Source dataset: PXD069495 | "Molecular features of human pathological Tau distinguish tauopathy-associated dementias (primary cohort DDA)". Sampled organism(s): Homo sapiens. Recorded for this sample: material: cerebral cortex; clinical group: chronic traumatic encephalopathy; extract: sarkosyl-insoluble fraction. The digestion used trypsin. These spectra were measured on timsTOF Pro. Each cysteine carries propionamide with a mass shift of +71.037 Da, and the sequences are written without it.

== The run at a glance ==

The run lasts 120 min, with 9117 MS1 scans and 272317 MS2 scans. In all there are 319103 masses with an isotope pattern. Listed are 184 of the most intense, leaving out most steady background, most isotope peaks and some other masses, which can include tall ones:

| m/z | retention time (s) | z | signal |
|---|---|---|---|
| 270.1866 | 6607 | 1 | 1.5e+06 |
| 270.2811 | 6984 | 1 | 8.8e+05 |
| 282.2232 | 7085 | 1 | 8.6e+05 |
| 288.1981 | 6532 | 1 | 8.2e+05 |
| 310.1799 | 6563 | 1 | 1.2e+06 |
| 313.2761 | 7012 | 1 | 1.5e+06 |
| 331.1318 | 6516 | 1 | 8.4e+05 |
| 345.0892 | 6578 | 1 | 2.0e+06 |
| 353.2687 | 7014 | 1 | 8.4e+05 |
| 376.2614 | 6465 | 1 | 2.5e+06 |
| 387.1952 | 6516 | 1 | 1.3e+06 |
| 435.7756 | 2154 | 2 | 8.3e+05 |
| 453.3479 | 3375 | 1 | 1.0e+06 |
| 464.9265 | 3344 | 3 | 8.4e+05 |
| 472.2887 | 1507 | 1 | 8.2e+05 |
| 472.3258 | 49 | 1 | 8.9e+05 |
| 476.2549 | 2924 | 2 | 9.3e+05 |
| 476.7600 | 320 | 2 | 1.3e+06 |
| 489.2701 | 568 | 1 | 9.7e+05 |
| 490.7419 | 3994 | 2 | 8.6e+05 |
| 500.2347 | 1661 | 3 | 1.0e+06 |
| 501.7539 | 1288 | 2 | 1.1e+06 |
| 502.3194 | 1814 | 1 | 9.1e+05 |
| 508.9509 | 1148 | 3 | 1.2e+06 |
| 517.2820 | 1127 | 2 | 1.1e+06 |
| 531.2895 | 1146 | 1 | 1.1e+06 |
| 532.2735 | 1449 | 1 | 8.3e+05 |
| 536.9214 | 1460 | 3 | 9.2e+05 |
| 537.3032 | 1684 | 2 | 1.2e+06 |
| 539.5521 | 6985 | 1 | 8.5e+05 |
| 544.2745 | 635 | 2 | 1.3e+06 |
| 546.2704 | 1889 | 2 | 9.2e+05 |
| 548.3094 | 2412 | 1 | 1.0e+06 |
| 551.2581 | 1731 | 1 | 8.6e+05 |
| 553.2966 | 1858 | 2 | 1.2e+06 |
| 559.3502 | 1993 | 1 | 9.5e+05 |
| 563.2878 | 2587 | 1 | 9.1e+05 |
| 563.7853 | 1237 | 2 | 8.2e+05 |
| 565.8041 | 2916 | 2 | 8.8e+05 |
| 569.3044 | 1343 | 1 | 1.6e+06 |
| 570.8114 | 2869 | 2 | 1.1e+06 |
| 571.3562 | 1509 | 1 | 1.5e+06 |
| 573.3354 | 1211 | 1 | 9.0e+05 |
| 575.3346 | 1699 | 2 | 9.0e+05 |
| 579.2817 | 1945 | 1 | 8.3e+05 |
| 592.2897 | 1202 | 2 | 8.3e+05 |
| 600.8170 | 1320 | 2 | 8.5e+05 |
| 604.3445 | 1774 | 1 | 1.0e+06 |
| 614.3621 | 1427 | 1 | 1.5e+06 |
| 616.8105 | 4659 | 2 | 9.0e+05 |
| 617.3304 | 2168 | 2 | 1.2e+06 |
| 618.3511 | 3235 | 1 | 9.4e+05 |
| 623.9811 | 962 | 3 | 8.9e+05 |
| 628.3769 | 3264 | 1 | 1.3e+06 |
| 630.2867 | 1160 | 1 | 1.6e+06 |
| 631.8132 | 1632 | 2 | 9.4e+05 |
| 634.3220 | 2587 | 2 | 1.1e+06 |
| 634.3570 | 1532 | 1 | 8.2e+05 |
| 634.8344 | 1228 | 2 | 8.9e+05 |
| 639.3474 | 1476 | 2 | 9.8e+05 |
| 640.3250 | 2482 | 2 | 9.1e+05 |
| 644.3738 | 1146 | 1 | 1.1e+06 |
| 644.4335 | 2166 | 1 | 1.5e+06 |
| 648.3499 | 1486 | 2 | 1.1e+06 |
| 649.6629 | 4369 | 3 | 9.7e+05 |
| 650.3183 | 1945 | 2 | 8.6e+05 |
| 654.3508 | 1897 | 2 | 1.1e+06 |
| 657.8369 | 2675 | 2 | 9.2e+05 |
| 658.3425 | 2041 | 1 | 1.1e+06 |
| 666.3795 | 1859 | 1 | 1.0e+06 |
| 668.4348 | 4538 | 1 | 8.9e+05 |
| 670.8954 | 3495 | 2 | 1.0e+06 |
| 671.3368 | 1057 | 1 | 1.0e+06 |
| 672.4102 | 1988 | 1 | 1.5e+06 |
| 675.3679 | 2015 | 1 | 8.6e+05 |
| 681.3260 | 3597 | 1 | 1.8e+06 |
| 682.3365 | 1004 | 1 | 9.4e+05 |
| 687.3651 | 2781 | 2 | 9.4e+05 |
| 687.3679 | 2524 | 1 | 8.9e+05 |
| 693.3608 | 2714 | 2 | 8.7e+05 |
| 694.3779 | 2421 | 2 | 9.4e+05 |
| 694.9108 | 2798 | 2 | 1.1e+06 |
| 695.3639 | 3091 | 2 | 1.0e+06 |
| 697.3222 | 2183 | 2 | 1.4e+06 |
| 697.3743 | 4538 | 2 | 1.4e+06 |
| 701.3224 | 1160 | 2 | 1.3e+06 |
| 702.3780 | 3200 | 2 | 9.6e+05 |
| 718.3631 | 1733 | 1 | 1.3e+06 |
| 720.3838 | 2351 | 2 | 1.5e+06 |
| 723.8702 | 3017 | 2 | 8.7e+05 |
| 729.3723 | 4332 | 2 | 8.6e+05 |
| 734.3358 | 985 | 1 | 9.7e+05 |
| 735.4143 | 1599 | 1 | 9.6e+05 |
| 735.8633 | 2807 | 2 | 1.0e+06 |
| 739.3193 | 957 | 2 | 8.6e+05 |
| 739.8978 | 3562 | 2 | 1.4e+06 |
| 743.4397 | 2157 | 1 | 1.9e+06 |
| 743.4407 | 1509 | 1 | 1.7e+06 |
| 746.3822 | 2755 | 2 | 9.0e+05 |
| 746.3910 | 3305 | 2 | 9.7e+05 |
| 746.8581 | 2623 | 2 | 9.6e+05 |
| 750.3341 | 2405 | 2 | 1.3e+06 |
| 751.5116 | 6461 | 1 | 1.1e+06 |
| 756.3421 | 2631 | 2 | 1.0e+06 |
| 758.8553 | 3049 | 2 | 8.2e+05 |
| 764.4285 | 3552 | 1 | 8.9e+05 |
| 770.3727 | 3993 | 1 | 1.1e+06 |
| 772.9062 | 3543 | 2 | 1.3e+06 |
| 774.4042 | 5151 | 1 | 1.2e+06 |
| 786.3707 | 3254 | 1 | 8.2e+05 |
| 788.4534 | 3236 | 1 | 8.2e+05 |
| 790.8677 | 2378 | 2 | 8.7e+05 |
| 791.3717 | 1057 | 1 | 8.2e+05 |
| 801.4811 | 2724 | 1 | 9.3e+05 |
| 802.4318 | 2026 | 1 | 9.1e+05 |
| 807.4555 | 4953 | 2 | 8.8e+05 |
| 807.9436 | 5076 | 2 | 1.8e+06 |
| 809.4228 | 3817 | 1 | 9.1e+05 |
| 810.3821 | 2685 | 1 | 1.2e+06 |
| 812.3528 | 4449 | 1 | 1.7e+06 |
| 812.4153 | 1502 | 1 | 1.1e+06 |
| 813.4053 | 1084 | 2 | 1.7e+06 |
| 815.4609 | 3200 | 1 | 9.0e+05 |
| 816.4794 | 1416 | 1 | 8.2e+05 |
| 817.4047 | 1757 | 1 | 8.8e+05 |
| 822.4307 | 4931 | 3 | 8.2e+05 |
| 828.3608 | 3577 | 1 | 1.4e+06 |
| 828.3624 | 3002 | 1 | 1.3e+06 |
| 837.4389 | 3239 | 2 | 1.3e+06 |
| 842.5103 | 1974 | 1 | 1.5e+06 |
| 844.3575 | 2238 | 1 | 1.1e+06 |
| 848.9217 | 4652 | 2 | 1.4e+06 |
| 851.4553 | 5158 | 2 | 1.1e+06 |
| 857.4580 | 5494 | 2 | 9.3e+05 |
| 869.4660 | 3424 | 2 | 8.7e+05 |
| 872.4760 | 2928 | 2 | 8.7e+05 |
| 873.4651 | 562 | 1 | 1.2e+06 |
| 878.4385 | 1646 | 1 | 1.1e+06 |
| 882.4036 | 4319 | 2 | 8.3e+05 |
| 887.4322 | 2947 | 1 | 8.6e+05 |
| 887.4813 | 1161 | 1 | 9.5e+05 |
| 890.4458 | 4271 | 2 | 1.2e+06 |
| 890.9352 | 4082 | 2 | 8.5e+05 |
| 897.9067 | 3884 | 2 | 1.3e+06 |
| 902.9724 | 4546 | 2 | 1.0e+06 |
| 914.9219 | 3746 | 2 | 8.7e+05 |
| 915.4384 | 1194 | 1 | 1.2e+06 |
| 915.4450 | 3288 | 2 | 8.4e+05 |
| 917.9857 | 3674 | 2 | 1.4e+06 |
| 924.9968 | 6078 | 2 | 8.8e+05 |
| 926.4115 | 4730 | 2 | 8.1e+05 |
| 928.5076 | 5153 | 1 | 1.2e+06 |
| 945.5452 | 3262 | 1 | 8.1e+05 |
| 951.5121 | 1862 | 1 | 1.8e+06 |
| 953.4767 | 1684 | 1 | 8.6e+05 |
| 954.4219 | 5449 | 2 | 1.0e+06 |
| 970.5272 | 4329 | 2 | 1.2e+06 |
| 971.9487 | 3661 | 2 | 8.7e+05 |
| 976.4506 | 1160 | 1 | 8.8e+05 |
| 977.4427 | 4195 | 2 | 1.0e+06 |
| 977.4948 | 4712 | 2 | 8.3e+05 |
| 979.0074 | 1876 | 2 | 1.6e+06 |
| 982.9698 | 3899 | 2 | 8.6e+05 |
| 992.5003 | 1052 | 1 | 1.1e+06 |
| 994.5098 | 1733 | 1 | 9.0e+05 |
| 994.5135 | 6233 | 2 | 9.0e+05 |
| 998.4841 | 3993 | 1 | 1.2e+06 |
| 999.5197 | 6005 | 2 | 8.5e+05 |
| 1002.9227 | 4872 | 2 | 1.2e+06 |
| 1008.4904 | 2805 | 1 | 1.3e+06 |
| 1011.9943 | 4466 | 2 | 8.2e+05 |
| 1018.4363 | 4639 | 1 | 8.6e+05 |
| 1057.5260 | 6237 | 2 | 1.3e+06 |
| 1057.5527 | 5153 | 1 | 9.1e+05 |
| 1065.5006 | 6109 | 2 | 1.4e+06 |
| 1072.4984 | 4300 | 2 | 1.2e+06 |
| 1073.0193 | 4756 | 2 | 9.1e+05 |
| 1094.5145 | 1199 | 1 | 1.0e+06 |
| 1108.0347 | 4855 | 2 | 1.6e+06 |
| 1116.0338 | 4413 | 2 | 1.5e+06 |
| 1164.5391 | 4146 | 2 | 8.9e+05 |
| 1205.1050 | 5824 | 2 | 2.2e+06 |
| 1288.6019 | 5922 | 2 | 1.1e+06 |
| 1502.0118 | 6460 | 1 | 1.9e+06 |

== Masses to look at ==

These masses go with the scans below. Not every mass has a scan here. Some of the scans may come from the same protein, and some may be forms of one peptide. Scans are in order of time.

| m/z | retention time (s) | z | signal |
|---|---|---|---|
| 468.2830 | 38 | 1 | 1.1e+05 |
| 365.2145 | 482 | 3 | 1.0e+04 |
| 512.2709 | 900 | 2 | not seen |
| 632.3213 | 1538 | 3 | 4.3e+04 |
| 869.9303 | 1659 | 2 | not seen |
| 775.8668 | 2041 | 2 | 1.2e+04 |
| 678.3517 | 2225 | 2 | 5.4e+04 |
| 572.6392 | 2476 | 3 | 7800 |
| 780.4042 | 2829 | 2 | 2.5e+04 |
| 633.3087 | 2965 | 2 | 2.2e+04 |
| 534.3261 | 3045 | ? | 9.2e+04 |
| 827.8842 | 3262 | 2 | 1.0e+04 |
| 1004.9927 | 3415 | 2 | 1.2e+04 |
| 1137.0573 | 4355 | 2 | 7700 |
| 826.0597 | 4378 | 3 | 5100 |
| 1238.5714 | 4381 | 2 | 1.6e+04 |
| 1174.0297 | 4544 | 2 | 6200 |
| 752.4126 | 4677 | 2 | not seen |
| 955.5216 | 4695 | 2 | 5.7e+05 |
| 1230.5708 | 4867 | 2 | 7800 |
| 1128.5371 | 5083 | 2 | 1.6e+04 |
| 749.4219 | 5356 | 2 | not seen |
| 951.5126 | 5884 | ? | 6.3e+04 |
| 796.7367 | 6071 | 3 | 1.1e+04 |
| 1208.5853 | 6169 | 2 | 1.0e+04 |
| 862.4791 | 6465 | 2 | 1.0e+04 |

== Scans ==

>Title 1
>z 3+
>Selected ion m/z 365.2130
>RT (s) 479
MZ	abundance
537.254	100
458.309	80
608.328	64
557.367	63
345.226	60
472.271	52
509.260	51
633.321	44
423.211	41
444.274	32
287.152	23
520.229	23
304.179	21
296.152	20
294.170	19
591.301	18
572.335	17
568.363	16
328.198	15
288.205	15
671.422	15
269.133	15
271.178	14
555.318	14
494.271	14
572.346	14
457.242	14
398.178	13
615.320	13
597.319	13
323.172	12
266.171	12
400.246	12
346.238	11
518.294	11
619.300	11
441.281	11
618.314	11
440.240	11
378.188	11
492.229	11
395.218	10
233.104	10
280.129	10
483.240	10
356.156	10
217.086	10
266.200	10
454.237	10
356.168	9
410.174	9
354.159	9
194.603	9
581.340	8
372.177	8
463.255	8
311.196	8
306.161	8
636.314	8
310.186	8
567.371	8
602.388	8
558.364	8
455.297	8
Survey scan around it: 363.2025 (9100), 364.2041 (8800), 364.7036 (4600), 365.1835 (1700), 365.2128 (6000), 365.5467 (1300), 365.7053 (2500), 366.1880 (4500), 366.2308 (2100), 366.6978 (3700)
Interpretation: RHENVIGIR (0.99)
Explained peaks: 288.205: y2, 345.226: y3, 458.309: y4, 671.422: y6, 294.170: b2, 423.211: b3, 537.254: b4, 269.133: b4^2, 271.178: y2-17, 328.198: y3-17, 441.281: y4-17, 520.229: b4-17, 618.314: b5-18, 619.300: b5-17, 266.171: a2, 395.218: a3, 509.260: a4

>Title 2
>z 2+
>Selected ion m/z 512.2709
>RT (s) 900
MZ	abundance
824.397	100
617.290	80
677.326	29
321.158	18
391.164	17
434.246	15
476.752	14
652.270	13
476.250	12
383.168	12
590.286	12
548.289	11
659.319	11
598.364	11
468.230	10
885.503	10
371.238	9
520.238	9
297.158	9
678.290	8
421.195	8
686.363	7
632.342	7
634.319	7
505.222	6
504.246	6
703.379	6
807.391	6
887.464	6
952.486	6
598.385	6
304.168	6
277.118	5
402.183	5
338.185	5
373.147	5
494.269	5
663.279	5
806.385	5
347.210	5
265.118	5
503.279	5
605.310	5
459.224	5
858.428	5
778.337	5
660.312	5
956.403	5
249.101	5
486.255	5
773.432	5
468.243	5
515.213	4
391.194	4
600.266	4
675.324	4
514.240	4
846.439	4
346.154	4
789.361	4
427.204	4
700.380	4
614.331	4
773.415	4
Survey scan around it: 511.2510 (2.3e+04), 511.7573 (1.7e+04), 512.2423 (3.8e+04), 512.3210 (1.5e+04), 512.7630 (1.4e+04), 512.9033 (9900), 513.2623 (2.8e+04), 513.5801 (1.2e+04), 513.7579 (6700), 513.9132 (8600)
Interpretation: AKFENLCK (0.99)
Explained peaks: 321.158: y2, 434.246: y3, 548.289: y4, 677.326: y5, 824.397: y6, 952.486: y7, 476.752: y7^2, 347.210: b3, 476.250: b4, 590.286: b5, 703.379: b6, 659.319: y5-18, 660.312: y5-17, 806.385: y6-18, 468.230: y7-17^2, 459.224: b4-17, 686.363: b6-17, 277.118: internal FE, 373.147: internal FEN-18, 391.164: internal FEN, 402.183: internal NLC, 504.246: internal FENL

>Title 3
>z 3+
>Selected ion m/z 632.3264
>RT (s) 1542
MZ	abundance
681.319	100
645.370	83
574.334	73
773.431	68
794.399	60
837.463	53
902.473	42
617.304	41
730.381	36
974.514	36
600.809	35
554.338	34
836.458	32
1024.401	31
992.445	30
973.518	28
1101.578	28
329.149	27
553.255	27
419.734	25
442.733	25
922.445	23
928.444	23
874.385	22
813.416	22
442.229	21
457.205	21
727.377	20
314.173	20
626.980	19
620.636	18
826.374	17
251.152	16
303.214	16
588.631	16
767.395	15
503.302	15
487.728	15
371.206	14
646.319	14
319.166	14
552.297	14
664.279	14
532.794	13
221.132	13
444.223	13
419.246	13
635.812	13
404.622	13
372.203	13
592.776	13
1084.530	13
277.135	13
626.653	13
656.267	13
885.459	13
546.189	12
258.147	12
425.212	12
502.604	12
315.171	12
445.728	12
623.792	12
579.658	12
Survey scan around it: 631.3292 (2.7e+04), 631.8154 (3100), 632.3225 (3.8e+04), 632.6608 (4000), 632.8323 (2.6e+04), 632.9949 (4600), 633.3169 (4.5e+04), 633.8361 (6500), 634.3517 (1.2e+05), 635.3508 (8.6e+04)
Interpretation: HLCQQLQAEQAAAEKR (0.99)
Explained peaks: 303.214: y2, 503.302: y4, 574.334: y5, 645.370: y6, 773.431: y7, 902.473: y8, 973.518: y9, 1101.578: y10, 251.152: b2, 553.255: b4, 277.135: b4^2, 681.319: b5, 794.399: b6, 922.445: b7, 885.459: y8-17, 442.733: y8-18^2, 1084.530: y10-17, 727.377: y13-17^2, 664.279: b5-17, 626.653: p-17^3, 258.147: internal EK, 329.149: internal QAE, 442.229: internal LQAE, 457.205: internal QAEQ

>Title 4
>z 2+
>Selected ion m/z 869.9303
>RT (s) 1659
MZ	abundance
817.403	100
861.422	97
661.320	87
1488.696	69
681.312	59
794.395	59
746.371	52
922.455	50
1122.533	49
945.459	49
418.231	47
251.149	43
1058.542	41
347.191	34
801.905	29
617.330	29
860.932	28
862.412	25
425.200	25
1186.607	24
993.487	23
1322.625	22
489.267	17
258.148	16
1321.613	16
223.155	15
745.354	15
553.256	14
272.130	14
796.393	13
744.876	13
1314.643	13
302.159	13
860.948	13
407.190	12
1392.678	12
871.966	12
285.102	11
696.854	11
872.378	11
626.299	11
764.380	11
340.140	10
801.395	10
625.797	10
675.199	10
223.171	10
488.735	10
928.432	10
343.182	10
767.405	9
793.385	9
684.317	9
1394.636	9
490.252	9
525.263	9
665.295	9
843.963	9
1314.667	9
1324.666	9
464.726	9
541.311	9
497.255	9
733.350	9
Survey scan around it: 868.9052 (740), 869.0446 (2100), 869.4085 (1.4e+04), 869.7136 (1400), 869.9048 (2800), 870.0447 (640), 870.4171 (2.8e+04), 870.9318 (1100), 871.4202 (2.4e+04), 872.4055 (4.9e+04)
Against scan 3, the neutral mass is about 156.11 Da lighter. Recurring here: scan 3's b2, b4, b5, b6 and b7. Shifted by that mass: scan 3's y4 to 347.191 (y3 here), y5 to 418.231 (y4 here), y6 to 489.267 (y5 here), y7 to 617.330 (y6 here), y8 to 746.371 (y7 here).
Interpretation: HLCQQLQAEQAAAEK (0.99)
Explained peaks: 347.191: y3, 418.231: y4, 489.267: y5, 617.330: y6, 746.371: y7, 817.403: y8, 945.459: y9, 1058.542: y10, 1186.607: y11, 1314.667: y12, 1488.696: y13, 801.395: y14^2, 251.149: b2, 425.200: b3, 553.256: b4, 681.312: b5, 794.395: b6, 922.455: b7, 993.487: b8, 497.255: b8^2, 1122.533: b9, 625.797: b10^2, 1321.613: b11, 661.320: b11^2, 1392.678: b12, 258.148: y2-18, 928.432: y9-17, 464.726: y9-17^2, 407.190: b3-18, 488.735: b8-17^2, 223.155: a2, 525.263: a4, 860.932: p-18^2, 861.422: p-17^2, 626.299: b10^2+i, 1322.625: b11+i

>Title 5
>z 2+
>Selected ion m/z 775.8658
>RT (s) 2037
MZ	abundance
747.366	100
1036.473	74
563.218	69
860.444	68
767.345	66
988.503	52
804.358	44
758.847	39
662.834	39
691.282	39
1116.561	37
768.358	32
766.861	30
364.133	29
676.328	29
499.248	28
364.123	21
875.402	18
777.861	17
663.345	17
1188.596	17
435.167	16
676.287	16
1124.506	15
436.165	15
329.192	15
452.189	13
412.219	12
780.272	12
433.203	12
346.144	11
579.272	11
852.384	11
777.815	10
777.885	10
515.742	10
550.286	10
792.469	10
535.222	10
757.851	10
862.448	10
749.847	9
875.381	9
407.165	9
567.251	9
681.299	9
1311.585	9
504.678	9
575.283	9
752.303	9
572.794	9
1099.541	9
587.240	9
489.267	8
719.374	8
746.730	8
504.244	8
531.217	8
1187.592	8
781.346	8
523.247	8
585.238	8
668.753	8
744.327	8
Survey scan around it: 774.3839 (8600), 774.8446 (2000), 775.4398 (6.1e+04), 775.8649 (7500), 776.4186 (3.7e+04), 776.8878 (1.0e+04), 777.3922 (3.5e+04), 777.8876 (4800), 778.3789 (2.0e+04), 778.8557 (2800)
Interpretation: (pyro)-QDHAQQLATAAEER (0.99)
Explained peaks: 433.203: y3, 504.244: y4, 575.283: y5, 676.328: y6, 747.366: y7, 860.444: y8, 988.503: y9, 1116.561: y10, 1187.592: y11, 662.834: y12^2, 364.123: b3, 435.167: b4, 563.218: b5, 691.282: b6, 804.358: b7, 875.402: b8, 1099.541: y10-17, 515.742: b10-17^2, 407.165: a4, 535.222: a5, 766.861: p-18^2, 767.345: p-17^2, 452.189: internal DHAQ

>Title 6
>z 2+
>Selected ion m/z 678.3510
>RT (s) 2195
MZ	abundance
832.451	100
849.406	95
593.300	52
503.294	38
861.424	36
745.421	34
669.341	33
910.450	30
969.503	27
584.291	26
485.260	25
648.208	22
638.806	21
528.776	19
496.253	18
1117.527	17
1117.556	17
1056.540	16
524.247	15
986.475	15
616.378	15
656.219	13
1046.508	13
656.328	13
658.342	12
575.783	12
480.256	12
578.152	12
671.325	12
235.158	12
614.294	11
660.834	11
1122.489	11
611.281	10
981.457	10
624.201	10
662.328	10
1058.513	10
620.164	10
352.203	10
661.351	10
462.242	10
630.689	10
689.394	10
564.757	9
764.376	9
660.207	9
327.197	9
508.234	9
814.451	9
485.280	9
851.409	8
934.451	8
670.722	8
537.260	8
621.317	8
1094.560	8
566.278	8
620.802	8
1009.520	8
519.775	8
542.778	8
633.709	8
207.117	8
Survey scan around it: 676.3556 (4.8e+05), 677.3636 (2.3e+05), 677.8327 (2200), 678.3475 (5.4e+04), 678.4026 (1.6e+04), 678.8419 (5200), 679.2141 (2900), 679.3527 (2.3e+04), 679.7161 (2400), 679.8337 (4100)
Interpretation: GIESHSELQISR (0.99)
Explained peaks: 503.294: y4, 616.378: y5, 745.421: y6, 832.451: y7, 969.503: y8, 485.260: y8^2, 1056.540: y9, 528.776: y9^2, 593.300: y10^2, 524.247: b5, 611.281: b6, 981.457: b9, 1094.560: b10, 485.280: y4-18, 814.451: y7-18, 519.775: y9-18^2, 584.291: y10-18^2, 496.253: a5, 669.341: p-18^2

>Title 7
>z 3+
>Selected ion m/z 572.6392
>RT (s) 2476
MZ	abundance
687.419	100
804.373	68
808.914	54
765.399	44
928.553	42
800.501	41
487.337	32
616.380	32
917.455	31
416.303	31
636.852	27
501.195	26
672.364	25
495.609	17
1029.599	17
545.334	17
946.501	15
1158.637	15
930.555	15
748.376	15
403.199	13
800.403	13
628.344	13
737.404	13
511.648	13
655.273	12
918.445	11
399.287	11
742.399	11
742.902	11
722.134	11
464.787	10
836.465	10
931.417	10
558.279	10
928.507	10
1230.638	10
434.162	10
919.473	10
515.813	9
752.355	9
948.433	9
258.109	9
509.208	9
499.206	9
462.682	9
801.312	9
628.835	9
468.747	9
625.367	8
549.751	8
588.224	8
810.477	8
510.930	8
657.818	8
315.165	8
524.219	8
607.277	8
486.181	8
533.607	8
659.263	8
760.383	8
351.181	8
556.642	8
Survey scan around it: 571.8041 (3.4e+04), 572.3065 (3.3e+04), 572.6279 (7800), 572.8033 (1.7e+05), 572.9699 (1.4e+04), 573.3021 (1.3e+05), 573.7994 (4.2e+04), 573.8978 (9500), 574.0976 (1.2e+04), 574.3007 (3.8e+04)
Interpretation: VSGEANETQIAEALKR (0.99)
Explained peaks: 416.303: y3, 487.337: y4, 616.380: y5, 687.419: y6, 800.501: y7, 928.553: y8, 464.787: y8^2, 1029.599: y9, 1158.637: y10, 636.852: y11^2, 672.364: y12^2, 765.399: y14^2, 808.914: y15^2, 628.344: y11-17^2, 800.403: y15-17^2, 258.109: internal GEA

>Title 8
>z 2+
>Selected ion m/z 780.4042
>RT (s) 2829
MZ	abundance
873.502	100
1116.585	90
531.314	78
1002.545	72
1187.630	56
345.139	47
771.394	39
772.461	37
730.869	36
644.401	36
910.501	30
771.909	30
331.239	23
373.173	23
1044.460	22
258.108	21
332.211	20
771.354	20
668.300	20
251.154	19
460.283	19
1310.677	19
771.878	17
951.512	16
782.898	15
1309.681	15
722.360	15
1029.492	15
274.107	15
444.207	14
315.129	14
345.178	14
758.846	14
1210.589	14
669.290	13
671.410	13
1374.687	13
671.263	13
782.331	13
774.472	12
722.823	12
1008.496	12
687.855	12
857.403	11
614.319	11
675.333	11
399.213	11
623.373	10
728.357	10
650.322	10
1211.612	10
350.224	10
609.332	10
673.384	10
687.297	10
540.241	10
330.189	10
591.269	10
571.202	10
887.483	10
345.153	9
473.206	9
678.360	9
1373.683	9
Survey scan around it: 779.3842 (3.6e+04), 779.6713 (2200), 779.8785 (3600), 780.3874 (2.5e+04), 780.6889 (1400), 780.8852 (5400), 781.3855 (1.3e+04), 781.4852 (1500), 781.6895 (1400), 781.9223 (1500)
Against scan 7, this peptide measures about 156.10 Da lighter. Moved by the same mass: that scan's y4 to 331.239 (y3 here), y5 to 460.283 (y4 here), y6 to 531.314 (y5 here), y7 to 644.401 (y6 here), y8 to 772.461 (y7 here).
Interpretation: VSGEANETQIAEALK (0.99)
Explained peaks: 331.239: y3, 460.283: y4, 531.314: y5, 644.401: y6, 772.461: y7, 873.502: y8, 1002.545: y9, 1116.585: y10, 1187.630: y11, 1373.683: y13, 730.869: y14^2, 373.173: b4, 444.207: b5, 687.297: b7, 1029.492: b10, 650.322: y12-17^2, 722.360: y14-17^2, 540.241: b6-18, 669.290: b7-18, 345.178: a4, 771.394: p-18^2, 771.878: p-17^2, 258.108: internal GEA, 315.129: internal EAN, 345.139: internal NET, 1374.687: y13+i

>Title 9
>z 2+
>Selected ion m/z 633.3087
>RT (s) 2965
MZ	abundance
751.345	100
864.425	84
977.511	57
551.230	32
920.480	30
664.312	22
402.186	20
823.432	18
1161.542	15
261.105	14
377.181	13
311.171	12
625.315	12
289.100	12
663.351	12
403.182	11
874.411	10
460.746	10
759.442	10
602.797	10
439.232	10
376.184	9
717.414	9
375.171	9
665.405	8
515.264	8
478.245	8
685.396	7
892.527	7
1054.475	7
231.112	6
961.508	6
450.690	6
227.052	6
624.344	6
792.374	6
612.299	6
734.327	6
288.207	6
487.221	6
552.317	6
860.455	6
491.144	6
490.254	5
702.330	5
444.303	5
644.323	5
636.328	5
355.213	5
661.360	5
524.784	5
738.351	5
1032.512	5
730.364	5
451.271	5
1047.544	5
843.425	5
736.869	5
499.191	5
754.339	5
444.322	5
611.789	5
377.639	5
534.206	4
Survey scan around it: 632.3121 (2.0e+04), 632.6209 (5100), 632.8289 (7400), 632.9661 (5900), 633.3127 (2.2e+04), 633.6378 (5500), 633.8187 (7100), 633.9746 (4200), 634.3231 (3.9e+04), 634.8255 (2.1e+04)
Interpretation: NCLLSLCSDR (0.99)
Explained peaks: 377.181: y3, 551.230: y4, 664.312: y5, 751.345: y6, 864.425: y7, 977.511: y8, 289.100: b2, 402.186: b3, 515.264: b4, 534.206: y4-17, 734.327: y6-17, 261.105: a2, 375.171: internal SLC

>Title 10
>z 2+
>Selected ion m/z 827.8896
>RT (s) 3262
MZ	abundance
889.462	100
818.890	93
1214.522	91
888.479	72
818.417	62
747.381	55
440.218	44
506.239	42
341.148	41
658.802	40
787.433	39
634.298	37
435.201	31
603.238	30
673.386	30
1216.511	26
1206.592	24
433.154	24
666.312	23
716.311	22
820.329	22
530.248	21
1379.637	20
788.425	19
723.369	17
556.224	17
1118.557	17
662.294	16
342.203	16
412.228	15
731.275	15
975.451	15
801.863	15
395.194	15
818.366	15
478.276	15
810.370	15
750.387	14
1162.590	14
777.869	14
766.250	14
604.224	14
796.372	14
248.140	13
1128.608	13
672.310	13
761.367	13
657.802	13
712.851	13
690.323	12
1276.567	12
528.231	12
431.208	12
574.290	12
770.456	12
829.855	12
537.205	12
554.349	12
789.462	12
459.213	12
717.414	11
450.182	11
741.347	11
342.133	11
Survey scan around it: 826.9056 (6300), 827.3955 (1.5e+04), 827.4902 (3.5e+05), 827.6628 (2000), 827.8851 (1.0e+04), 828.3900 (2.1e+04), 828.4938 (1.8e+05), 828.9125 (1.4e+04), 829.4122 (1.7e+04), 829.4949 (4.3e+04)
Interpretation: QFCSTQAALQAMER (0.99)
Explained peaks: 435.201: y3, 506.239: y4, 634.298: y5, 747.381: y6, 818.417: y7, 889.462: y8, 1118.557: y10, 1379.637: y12, 690.323: y12^2, 450.182: b3, 537.205: b4, 433.154: b3-17, 820.329: b7-17, 248.140: a2, 818.890: p-18^2

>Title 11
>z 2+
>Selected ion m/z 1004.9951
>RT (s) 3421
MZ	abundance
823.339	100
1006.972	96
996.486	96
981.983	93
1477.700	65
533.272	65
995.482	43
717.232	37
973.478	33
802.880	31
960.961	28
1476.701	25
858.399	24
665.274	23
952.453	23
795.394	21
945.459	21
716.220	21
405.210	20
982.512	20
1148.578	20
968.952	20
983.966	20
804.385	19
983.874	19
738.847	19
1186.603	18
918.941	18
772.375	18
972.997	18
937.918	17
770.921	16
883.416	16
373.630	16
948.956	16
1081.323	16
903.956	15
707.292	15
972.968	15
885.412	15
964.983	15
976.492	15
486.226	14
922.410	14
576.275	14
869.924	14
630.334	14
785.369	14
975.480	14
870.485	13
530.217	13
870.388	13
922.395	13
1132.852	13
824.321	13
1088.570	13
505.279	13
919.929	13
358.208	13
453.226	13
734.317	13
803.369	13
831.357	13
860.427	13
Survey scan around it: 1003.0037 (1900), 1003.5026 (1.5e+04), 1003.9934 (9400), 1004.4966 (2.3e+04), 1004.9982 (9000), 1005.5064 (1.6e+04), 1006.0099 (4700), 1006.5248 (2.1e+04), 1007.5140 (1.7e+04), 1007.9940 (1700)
Interpretation: YLQQPGCLLVGTNM(ox)DNR (0.90)
Explained peaks: 665.274: y5, 823.339: y7, 922.410: y8, 1148.578: y10, 1476.701: y13, 738.847: y13^2, 802.880: y14^2, 405.210: b3, 533.272: b4, 630.334: b5, 858.399: y15-17^2, 505.279: a4, 996.486: p-17^2

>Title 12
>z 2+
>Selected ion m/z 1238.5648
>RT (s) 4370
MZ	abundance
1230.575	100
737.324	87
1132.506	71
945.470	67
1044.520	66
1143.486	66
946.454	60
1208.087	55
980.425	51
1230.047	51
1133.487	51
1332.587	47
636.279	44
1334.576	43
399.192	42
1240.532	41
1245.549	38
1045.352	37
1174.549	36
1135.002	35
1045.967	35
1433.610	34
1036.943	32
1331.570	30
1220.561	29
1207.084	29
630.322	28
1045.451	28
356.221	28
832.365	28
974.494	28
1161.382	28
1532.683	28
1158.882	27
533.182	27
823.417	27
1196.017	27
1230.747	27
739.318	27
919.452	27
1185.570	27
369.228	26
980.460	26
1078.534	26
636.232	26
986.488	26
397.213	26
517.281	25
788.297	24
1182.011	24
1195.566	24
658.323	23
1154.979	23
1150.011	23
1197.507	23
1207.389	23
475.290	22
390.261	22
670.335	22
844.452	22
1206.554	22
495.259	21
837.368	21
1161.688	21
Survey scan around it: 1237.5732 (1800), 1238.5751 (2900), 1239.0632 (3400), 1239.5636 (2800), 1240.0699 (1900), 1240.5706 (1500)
Interpretation: LVSSPCCIVTSTYGWTANM(ox)ER (0.99)
Explained peaks: 636.279: y5, 737.324: y6, 980.425: y8, 1143.486: y9, 1331.570: y11, 1045.451: y17^2, 1132.506: y19^2, 1182.011: y20^2, 658.323: b6, 832.365: b7, 1044.520: b9, 1036.943: y17-17^2, 1230.047: p-17^2, 533.182: internal SPCC

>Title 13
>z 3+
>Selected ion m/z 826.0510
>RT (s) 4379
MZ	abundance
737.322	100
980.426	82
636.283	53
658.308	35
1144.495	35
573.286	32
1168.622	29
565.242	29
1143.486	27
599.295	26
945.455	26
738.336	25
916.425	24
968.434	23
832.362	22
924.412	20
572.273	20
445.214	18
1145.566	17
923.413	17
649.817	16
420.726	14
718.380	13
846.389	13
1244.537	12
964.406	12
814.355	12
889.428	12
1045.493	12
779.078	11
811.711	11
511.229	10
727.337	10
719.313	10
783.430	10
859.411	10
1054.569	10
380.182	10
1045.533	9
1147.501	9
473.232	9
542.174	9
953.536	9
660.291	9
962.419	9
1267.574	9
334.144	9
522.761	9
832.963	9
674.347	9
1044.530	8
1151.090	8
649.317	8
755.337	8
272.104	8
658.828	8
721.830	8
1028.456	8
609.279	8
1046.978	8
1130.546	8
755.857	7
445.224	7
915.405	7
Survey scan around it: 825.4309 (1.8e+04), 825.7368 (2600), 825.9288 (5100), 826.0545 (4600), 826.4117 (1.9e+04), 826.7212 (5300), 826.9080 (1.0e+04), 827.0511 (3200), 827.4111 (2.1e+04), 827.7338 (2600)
Same neutral mass as scan 12, at another charge and at about the same time. The peaks in common include that scan's b7, b9, y5, y6, y8 and y9.
Interpretation: LVSSPCCIVTSTYGWTANM(ox)ER (0.99)
Explained peaks: 565.242: y4, 636.283: y5, 737.322: y6, 923.413: y7, 980.426: y8, 1143.486: y9, 1244.537: y10, 832.362: b7, 945.455: b8, 1044.530: b9, 1145.566: b10, 719.313: y6-18, 859.411: y7-64, 916.425: y8-64, 962.419: y8-18, 1267.574: y11-64, 814.355: b7-18, 658.308: internal PCCIV, 1045.533: b9+i, 1144.495: y9+i

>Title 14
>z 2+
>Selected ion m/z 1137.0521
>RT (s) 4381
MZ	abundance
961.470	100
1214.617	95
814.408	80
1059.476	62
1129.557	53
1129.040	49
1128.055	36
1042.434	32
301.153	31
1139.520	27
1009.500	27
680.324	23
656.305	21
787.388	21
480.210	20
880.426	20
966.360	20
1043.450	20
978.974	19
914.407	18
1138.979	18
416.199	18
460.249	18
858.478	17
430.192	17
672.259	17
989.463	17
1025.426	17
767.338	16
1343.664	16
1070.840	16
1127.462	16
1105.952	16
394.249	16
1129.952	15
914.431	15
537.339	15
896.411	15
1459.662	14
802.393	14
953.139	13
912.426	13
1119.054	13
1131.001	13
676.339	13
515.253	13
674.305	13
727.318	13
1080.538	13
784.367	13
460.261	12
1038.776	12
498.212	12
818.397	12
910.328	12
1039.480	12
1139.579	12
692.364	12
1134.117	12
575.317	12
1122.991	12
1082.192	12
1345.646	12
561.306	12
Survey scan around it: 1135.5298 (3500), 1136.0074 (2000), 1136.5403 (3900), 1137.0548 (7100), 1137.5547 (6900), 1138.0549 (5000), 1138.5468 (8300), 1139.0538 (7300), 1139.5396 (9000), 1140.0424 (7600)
Interpretation: QDGTLCLQEPGVFPQEVADR (0.90)
Explained peaks: 460.249: y4, 814.408: y7, 961.470: y8, 1214.617: y11, 1343.664: y12, 515.253: b5, 1059.476: b9, 1459.662: b13, 498.212: b5-17, 672.259: b6-17, 784.367: b7-18, 912.426: b8-18, 1042.434: b9-17, 1139.520: b10-17, 1128.055: p-18^2, 416.199: internal CLQ

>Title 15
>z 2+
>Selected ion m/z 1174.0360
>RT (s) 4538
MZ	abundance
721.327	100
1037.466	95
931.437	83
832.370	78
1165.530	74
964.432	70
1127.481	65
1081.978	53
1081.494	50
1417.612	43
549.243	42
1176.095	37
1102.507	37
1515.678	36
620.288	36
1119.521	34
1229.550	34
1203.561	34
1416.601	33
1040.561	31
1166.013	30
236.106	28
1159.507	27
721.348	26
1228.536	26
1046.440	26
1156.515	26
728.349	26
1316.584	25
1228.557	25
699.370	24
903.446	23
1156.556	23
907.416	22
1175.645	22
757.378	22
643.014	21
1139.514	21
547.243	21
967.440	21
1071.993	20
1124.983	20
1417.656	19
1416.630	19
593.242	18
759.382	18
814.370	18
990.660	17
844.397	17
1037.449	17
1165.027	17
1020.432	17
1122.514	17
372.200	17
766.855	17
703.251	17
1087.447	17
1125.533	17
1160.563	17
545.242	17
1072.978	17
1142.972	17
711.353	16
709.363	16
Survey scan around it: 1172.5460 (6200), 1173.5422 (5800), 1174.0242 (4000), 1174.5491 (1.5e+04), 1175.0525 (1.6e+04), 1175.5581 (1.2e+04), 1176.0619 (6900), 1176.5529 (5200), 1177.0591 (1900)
Interpretation: VSSPCCIVTSTYGWTANMER (0.99)
Explained peaks: 549.243: y4, 620.288: y5, 721.327: y6, 907.416: y7, 964.432: y8, 1127.481: y9, 1228.536: y10, 1416.630: y12, 1515.678: y13, 1037.466: y17^2, 545.242: b5, 832.370: b7, 931.437: b8, 1119.521: b10, 1071.993: y18-18^2, 814.370: b7-18, 903.446: a8, 1165.027: p-18^2, 1165.530: p-17^2

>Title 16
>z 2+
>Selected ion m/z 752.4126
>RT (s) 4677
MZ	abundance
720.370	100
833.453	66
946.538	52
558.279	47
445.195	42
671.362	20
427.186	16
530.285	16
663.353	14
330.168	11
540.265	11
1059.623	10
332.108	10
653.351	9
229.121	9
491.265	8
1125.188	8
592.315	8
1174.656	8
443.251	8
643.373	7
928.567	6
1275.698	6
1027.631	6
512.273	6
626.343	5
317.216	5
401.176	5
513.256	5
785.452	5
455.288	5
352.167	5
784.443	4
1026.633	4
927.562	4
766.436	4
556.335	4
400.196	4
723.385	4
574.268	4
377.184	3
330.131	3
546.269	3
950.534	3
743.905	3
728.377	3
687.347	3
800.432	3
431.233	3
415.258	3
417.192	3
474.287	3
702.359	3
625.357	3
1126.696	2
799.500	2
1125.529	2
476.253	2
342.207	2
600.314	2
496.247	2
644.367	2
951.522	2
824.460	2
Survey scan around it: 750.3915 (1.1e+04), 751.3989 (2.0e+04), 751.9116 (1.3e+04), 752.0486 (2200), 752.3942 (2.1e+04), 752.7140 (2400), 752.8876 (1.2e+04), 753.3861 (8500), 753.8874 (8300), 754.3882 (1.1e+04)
Interpretation: LDTDILLGATCGLK (0.99)
Explained peaks: 317.216: y3, 491.265: y4, 592.315: y5, 663.353: y6, 720.370: y7, 833.453: y8, 946.538: y9, 1059.623: y10, 1174.656: y11, 1275.698: y12, 229.121: b2, 330.168: b3, 445.195: b4, 558.279: b5, 671.362: b6, 784.443: b7, 702.359: y7-18, 687.347: y13-17^2, 427.186: b4-18, 540.265: b5-18, 653.351: b6-18, 766.436: b7-18, 530.285: a5, 743.905: p-17^2, 332.108: internal DTD, 443.251: internal TDIL, 455.288: internal DILL
Likely interfering peptide: VNYVVQEAIVVIR [z=2] - 377.184: b3, 476.253: b4, 799.500: y7, 927.562: y8, 1026.633: y9

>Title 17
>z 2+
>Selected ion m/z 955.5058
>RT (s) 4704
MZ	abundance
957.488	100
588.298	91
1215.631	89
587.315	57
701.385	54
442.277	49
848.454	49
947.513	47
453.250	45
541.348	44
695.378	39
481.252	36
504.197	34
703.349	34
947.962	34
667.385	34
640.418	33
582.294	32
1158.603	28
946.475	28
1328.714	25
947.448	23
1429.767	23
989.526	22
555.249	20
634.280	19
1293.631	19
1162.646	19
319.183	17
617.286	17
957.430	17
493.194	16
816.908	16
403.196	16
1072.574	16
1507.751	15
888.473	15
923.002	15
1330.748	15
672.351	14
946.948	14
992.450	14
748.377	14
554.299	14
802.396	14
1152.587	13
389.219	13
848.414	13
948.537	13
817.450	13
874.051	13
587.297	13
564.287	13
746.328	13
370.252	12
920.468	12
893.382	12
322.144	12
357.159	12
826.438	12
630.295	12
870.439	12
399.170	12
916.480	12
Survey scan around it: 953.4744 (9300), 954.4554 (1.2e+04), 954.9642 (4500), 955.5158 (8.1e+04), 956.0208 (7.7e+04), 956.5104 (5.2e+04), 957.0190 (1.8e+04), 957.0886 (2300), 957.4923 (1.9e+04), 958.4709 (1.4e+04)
Interpretation: FIGYTLGSDTNTVVGLPR (0.90)
Explained peaks: 442.277: y4, 541.348: y5, 640.418: y6, 1158.603: y11, 1215.631: y12, 1328.714: y13, 1429.767: y14, 481.252: b4, 582.294: b5, 695.378: b6, 816.908: y16-17^2, 564.287: b5-18, 1507.751: b15-18, 453.250: a4, 554.299: a5, 667.385: a6

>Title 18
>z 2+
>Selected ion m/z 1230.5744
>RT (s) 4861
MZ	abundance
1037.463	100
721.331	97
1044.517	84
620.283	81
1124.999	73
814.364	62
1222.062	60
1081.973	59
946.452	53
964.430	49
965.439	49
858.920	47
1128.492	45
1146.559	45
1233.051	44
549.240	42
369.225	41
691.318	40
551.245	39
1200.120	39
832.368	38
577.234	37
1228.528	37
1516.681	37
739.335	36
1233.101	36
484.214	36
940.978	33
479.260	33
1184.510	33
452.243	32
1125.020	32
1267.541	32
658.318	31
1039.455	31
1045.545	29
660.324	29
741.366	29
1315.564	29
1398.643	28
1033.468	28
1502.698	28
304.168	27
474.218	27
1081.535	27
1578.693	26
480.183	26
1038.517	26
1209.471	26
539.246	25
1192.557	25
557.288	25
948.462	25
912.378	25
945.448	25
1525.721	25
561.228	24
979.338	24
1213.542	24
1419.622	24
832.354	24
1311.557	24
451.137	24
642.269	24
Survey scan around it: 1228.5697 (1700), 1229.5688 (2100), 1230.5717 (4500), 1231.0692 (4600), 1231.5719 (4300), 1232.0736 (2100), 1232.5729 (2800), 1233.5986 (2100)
Compared with scan 12, the neutral mass is about 15.98 Da lighter. Recurring here: scan 12's b6, b7 and b9. Moved by the same mass, divided by the ion's charge: that scan's y5 to 620.283, y6 to 721.331, y8 to 964.430, y11 to 1315.564, y17^2 to 1037.463.
Interpretation: LVSSPCCIVTSTYGWTANMER (0.99)
Explained peaks: 549.240: y4, 620.283: y5, 721.331: y6, 964.430: y8, 1228.528: y10, 1315.564: y11, 1037.463: y17^2, 658.318: b6, 832.368: b7, 945.448: b8, 1044.517: b9, 814.364: b7-18, 1222.062: p-17^2, 965.439: y8+i

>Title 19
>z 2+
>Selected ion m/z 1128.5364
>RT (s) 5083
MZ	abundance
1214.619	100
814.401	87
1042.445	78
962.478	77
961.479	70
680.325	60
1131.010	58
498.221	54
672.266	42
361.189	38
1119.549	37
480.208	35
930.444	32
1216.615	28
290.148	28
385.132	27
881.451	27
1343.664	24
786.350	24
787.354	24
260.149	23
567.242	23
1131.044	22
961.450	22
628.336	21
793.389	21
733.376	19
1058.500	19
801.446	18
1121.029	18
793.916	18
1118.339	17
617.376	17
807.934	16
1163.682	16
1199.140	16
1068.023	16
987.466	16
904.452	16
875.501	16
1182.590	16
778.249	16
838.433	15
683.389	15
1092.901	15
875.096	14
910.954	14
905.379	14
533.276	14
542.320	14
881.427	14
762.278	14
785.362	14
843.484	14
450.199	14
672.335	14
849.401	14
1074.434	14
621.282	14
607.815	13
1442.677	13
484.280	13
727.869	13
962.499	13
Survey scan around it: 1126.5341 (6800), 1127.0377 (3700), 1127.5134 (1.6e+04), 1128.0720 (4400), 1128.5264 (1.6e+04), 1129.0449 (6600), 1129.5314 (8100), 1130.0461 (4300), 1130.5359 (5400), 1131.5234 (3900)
Against scan 14, the neutral mass is about 17.03 Da lighter. Recurring here: that scan's y7, y8, y11 and y12. Shifted by that mass: that scan's b5 to 498.221, b9 to 1042.445.
Interpretation: (pyro)-QDGTLCLQEPGVFPQEVADR (0.99)
Explained peaks: 290.148: y2, 361.189: y3, 814.401: y7, 961.479: y8, 1214.619: y11, 607.815: y11^2, 1343.664: y12, 672.335: y12^2, 385.132: b4, 498.221: b5, 672.266: b6, 785.362: b7, 1042.445: b9, 1442.677: b13, 480.208: b5-18, 1119.549: p-18^2, 962.478: y8+i

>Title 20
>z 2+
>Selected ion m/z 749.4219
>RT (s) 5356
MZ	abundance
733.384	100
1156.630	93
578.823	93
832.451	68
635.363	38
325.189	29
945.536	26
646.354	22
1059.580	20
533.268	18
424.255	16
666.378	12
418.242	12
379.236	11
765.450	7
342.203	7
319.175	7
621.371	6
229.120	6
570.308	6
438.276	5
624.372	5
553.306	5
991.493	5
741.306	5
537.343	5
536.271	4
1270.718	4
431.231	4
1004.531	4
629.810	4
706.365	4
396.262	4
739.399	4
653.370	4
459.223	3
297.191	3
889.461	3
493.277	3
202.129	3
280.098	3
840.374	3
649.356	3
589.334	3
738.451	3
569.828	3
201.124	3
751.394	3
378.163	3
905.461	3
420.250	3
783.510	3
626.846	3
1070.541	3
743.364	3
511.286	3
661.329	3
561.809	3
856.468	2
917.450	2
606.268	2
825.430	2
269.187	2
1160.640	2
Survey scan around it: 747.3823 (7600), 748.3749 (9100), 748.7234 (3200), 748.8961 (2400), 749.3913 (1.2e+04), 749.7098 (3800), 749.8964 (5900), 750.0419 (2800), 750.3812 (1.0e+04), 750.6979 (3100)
Interpretation: DILPNLVSLDVSGR (0.99)
Explained peaks: 319.175: y3, 418.242: y4, 533.268: y5, 646.354: y6, 733.384: y7, 832.451: y8, 945.536: y9, 1059.580: y10, 1156.630: y11, 578.823: y11^2, 635.363: y12^2, 229.120: b2, 342.203: b3, 553.306: b5, 666.378: b6, 765.450: b7, 570.308: y11-17^2, 626.846: y12-17^2, 536.271: b5-17, 649.356: b6-17, 201.124: a2, 325.189: internal LPN, 424.255: internal PNLV, 511.286: internal PNLVS, 624.372: internal PNLVSL

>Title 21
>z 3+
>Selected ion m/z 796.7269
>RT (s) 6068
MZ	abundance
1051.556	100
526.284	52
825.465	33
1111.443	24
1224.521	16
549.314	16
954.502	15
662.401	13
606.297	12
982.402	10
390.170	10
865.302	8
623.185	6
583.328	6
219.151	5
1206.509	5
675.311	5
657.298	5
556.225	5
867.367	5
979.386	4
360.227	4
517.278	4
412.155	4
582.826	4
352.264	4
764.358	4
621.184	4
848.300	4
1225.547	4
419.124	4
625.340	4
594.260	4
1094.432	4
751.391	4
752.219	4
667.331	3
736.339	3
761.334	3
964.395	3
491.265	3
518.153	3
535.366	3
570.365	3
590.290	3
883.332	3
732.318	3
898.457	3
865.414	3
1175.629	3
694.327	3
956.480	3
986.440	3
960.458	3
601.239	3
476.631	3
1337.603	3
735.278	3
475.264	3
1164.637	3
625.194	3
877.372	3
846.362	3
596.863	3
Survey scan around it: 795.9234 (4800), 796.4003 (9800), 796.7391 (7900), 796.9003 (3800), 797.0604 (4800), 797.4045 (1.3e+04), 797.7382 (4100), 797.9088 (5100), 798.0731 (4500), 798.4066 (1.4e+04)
Interpretation: VFIMDSCDELIPEYLNFIR (0.99)
Explained peaks: 549.314: y4, 662.401: y5, 825.465: y6, 954.502: y7, 1051.556: y8, 526.284: y8^2, 1164.637: y9, 582.826: y9^2, 360.227: b3, 491.265: b4, 606.297: b5, 867.367: b7, 982.402: b8, 1111.443: b9, 1224.521: b10, 1337.603: b11, 517.278: y8-18^2, 675.311: b6-18, 964.395: b8-18, 1206.509: b10-18, 219.151: a2, 419.124: internal CDE, 764.358: internal PEYLNF, 583.328: y9^2+i

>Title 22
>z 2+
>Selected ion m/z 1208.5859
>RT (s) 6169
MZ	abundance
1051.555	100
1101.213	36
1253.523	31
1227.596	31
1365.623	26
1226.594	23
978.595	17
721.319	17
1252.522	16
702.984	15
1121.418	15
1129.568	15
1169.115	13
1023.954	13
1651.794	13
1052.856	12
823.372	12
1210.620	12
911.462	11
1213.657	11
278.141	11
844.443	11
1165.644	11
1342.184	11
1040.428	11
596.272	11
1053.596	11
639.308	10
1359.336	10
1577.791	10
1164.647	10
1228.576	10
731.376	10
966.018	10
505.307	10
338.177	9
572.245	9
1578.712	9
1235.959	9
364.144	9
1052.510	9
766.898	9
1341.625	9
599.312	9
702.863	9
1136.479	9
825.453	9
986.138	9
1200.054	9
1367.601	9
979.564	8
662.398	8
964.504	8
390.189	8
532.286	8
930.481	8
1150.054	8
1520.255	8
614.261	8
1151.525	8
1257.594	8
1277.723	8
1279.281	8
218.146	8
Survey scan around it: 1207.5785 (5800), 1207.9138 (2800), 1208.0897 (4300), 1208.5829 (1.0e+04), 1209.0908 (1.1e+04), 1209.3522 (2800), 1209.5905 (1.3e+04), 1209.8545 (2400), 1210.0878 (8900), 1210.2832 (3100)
Interpretation: (fo)-VFIMDSCDELIPEYLNFIR (0.30)
Explained peaks: 662.398: y5, 825.453: y6, 1051.555: y8, 1164.647: y9, 1277.723: y10, 721.319: b6, 1252.522: b10, 1365.623: b11, 532.286: y4-17, 1121.418: b9-18, 1200.054: p-17^2, 1165.644: y9+i

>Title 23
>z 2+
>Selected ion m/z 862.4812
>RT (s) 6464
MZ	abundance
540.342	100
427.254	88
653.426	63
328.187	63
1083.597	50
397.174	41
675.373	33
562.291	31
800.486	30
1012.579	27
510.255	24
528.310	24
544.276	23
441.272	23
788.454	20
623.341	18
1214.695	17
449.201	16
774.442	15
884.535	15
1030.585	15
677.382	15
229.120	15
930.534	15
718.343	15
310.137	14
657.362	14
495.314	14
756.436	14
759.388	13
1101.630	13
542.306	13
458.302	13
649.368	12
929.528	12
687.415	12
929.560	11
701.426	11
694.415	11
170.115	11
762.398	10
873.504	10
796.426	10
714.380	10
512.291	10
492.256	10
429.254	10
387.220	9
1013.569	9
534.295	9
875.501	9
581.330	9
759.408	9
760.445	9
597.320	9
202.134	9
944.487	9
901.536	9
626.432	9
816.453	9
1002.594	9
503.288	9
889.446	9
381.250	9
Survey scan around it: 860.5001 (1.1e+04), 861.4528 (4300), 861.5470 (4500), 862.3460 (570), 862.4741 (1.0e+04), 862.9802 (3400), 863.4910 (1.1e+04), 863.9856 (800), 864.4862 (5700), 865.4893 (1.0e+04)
Interpretation: DLVVLLFETALLSSGF (0.99)
Explained peaks: 310.137: y3, 397.174: y4, 510.255: y5, 623.341: y6, 229.120: b2, 328.187: b3, 427.254: b4, 540.342: b5, 653.426: b6, 800.486: b7, 929.528: b8, 1030.585: b9, 1101.630: b10, 1214.695: b11, 1012.579: b9-18, 1083.597: b10-18, 901.536: a8, 1002.594: a9, 449.201: internal FETA, 503.288: internal LLFE

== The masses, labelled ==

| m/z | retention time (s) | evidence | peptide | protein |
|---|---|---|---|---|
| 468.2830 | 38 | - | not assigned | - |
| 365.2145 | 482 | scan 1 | RHENVIGIR | MAPK3 |
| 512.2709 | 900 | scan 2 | AKFENLCK | HSP90AB1 (or a close relative) |
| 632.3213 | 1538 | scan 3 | HLCQQLQAEQAAAEKR | NUMA1 |
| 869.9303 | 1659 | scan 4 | HLCQQLQAEQAAAEK | NUMA1 |
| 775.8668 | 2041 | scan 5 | (pyro)-QDHAQQLATAAEER | NUMA1 |
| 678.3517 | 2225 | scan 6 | GIESHSELQISR | NUMA1 |
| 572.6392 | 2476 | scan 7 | VSGEANETQIAEALKR | ZYG11B |
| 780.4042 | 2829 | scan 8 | VSGEANETQIAEALK | ZYG11B |
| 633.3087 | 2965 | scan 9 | NCLLSLCSDR | ZYG11B |
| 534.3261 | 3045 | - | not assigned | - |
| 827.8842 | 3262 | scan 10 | QFCSTQAALQAMER | NUMA1 |
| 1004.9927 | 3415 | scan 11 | YLQQPGCLLVGTNM(ox)DNR | PGP |
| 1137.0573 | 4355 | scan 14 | QDGTLCLQEPGVFPQEVADR | ZYG11B |
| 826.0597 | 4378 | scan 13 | LVSSPCCIVTSTYGWTANM(ox)ER | HSP90AB1 |
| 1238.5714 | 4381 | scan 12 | LVSSPCCIVTSTYGWTANM(ox)ER | HSP90AB1 |
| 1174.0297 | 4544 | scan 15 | VSSPCCIVTSTYGWTANMER | HSP90AB1 |
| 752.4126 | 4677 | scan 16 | LDTDILLGATCGLK | PGP |
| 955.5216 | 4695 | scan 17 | FIGYTLGSDTNTVVGLPR | STRIP1 |
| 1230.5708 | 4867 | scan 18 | LVSSPCCIVTSTYGWTANMER | HSP90AB1 |
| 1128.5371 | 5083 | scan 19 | (pyro)-QDGTLCLQEPGVFPQEVADR | ZYG11B |
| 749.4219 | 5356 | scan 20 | DILPNLVSLDVSGR | ZYG11B |
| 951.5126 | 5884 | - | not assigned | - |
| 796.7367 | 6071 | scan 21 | VFIMDSCDELIPEYLNFIR | HSP90AB1 |
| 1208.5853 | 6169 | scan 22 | (fo)-VFIMDSCDELIPEYLNFIR (only a guess) | HSP90AB1, if the peptide is right |
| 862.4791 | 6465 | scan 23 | DLVVLLFETALLSSGF | HSP90AB1 (or a close relative) |

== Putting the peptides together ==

- Scans 2, 12, 13, 15, 18, 21 and 23: 5 peptides of Heat shock protein HSP 90-beta (HSP90AB1, P08238). These scans cover residues 360-378, 558-565, 584-604 and 653-668 of its 724 residues. 2 of the peptides could also come from a close relative. Scan 22 may belong here too.
- Scans 3, 4, 5, 6 and 10: 5 peptides of Nuclear mitotic apparatus protein 1 (NUMA1, Q14980). These scans cover residues 579-592, 858-869, 959-972 and 1365-1380 of its 2115 residues.
- Scans 7, 8, 9, 14, 19 and 20: 5 peptides of Protein zyg-11 homolog B (ZYG11B, Q9C0D3). These scans cover residues 38-57, 263-276, 318-333 and 427-436 of its 744 residues.
- Scans 11 and 16: 2 peptides of Glycerol-3-phosphate phosphatase (PGP, A6NDG6). These scans cover residues 187-203 and 262-275 of its 321 residues.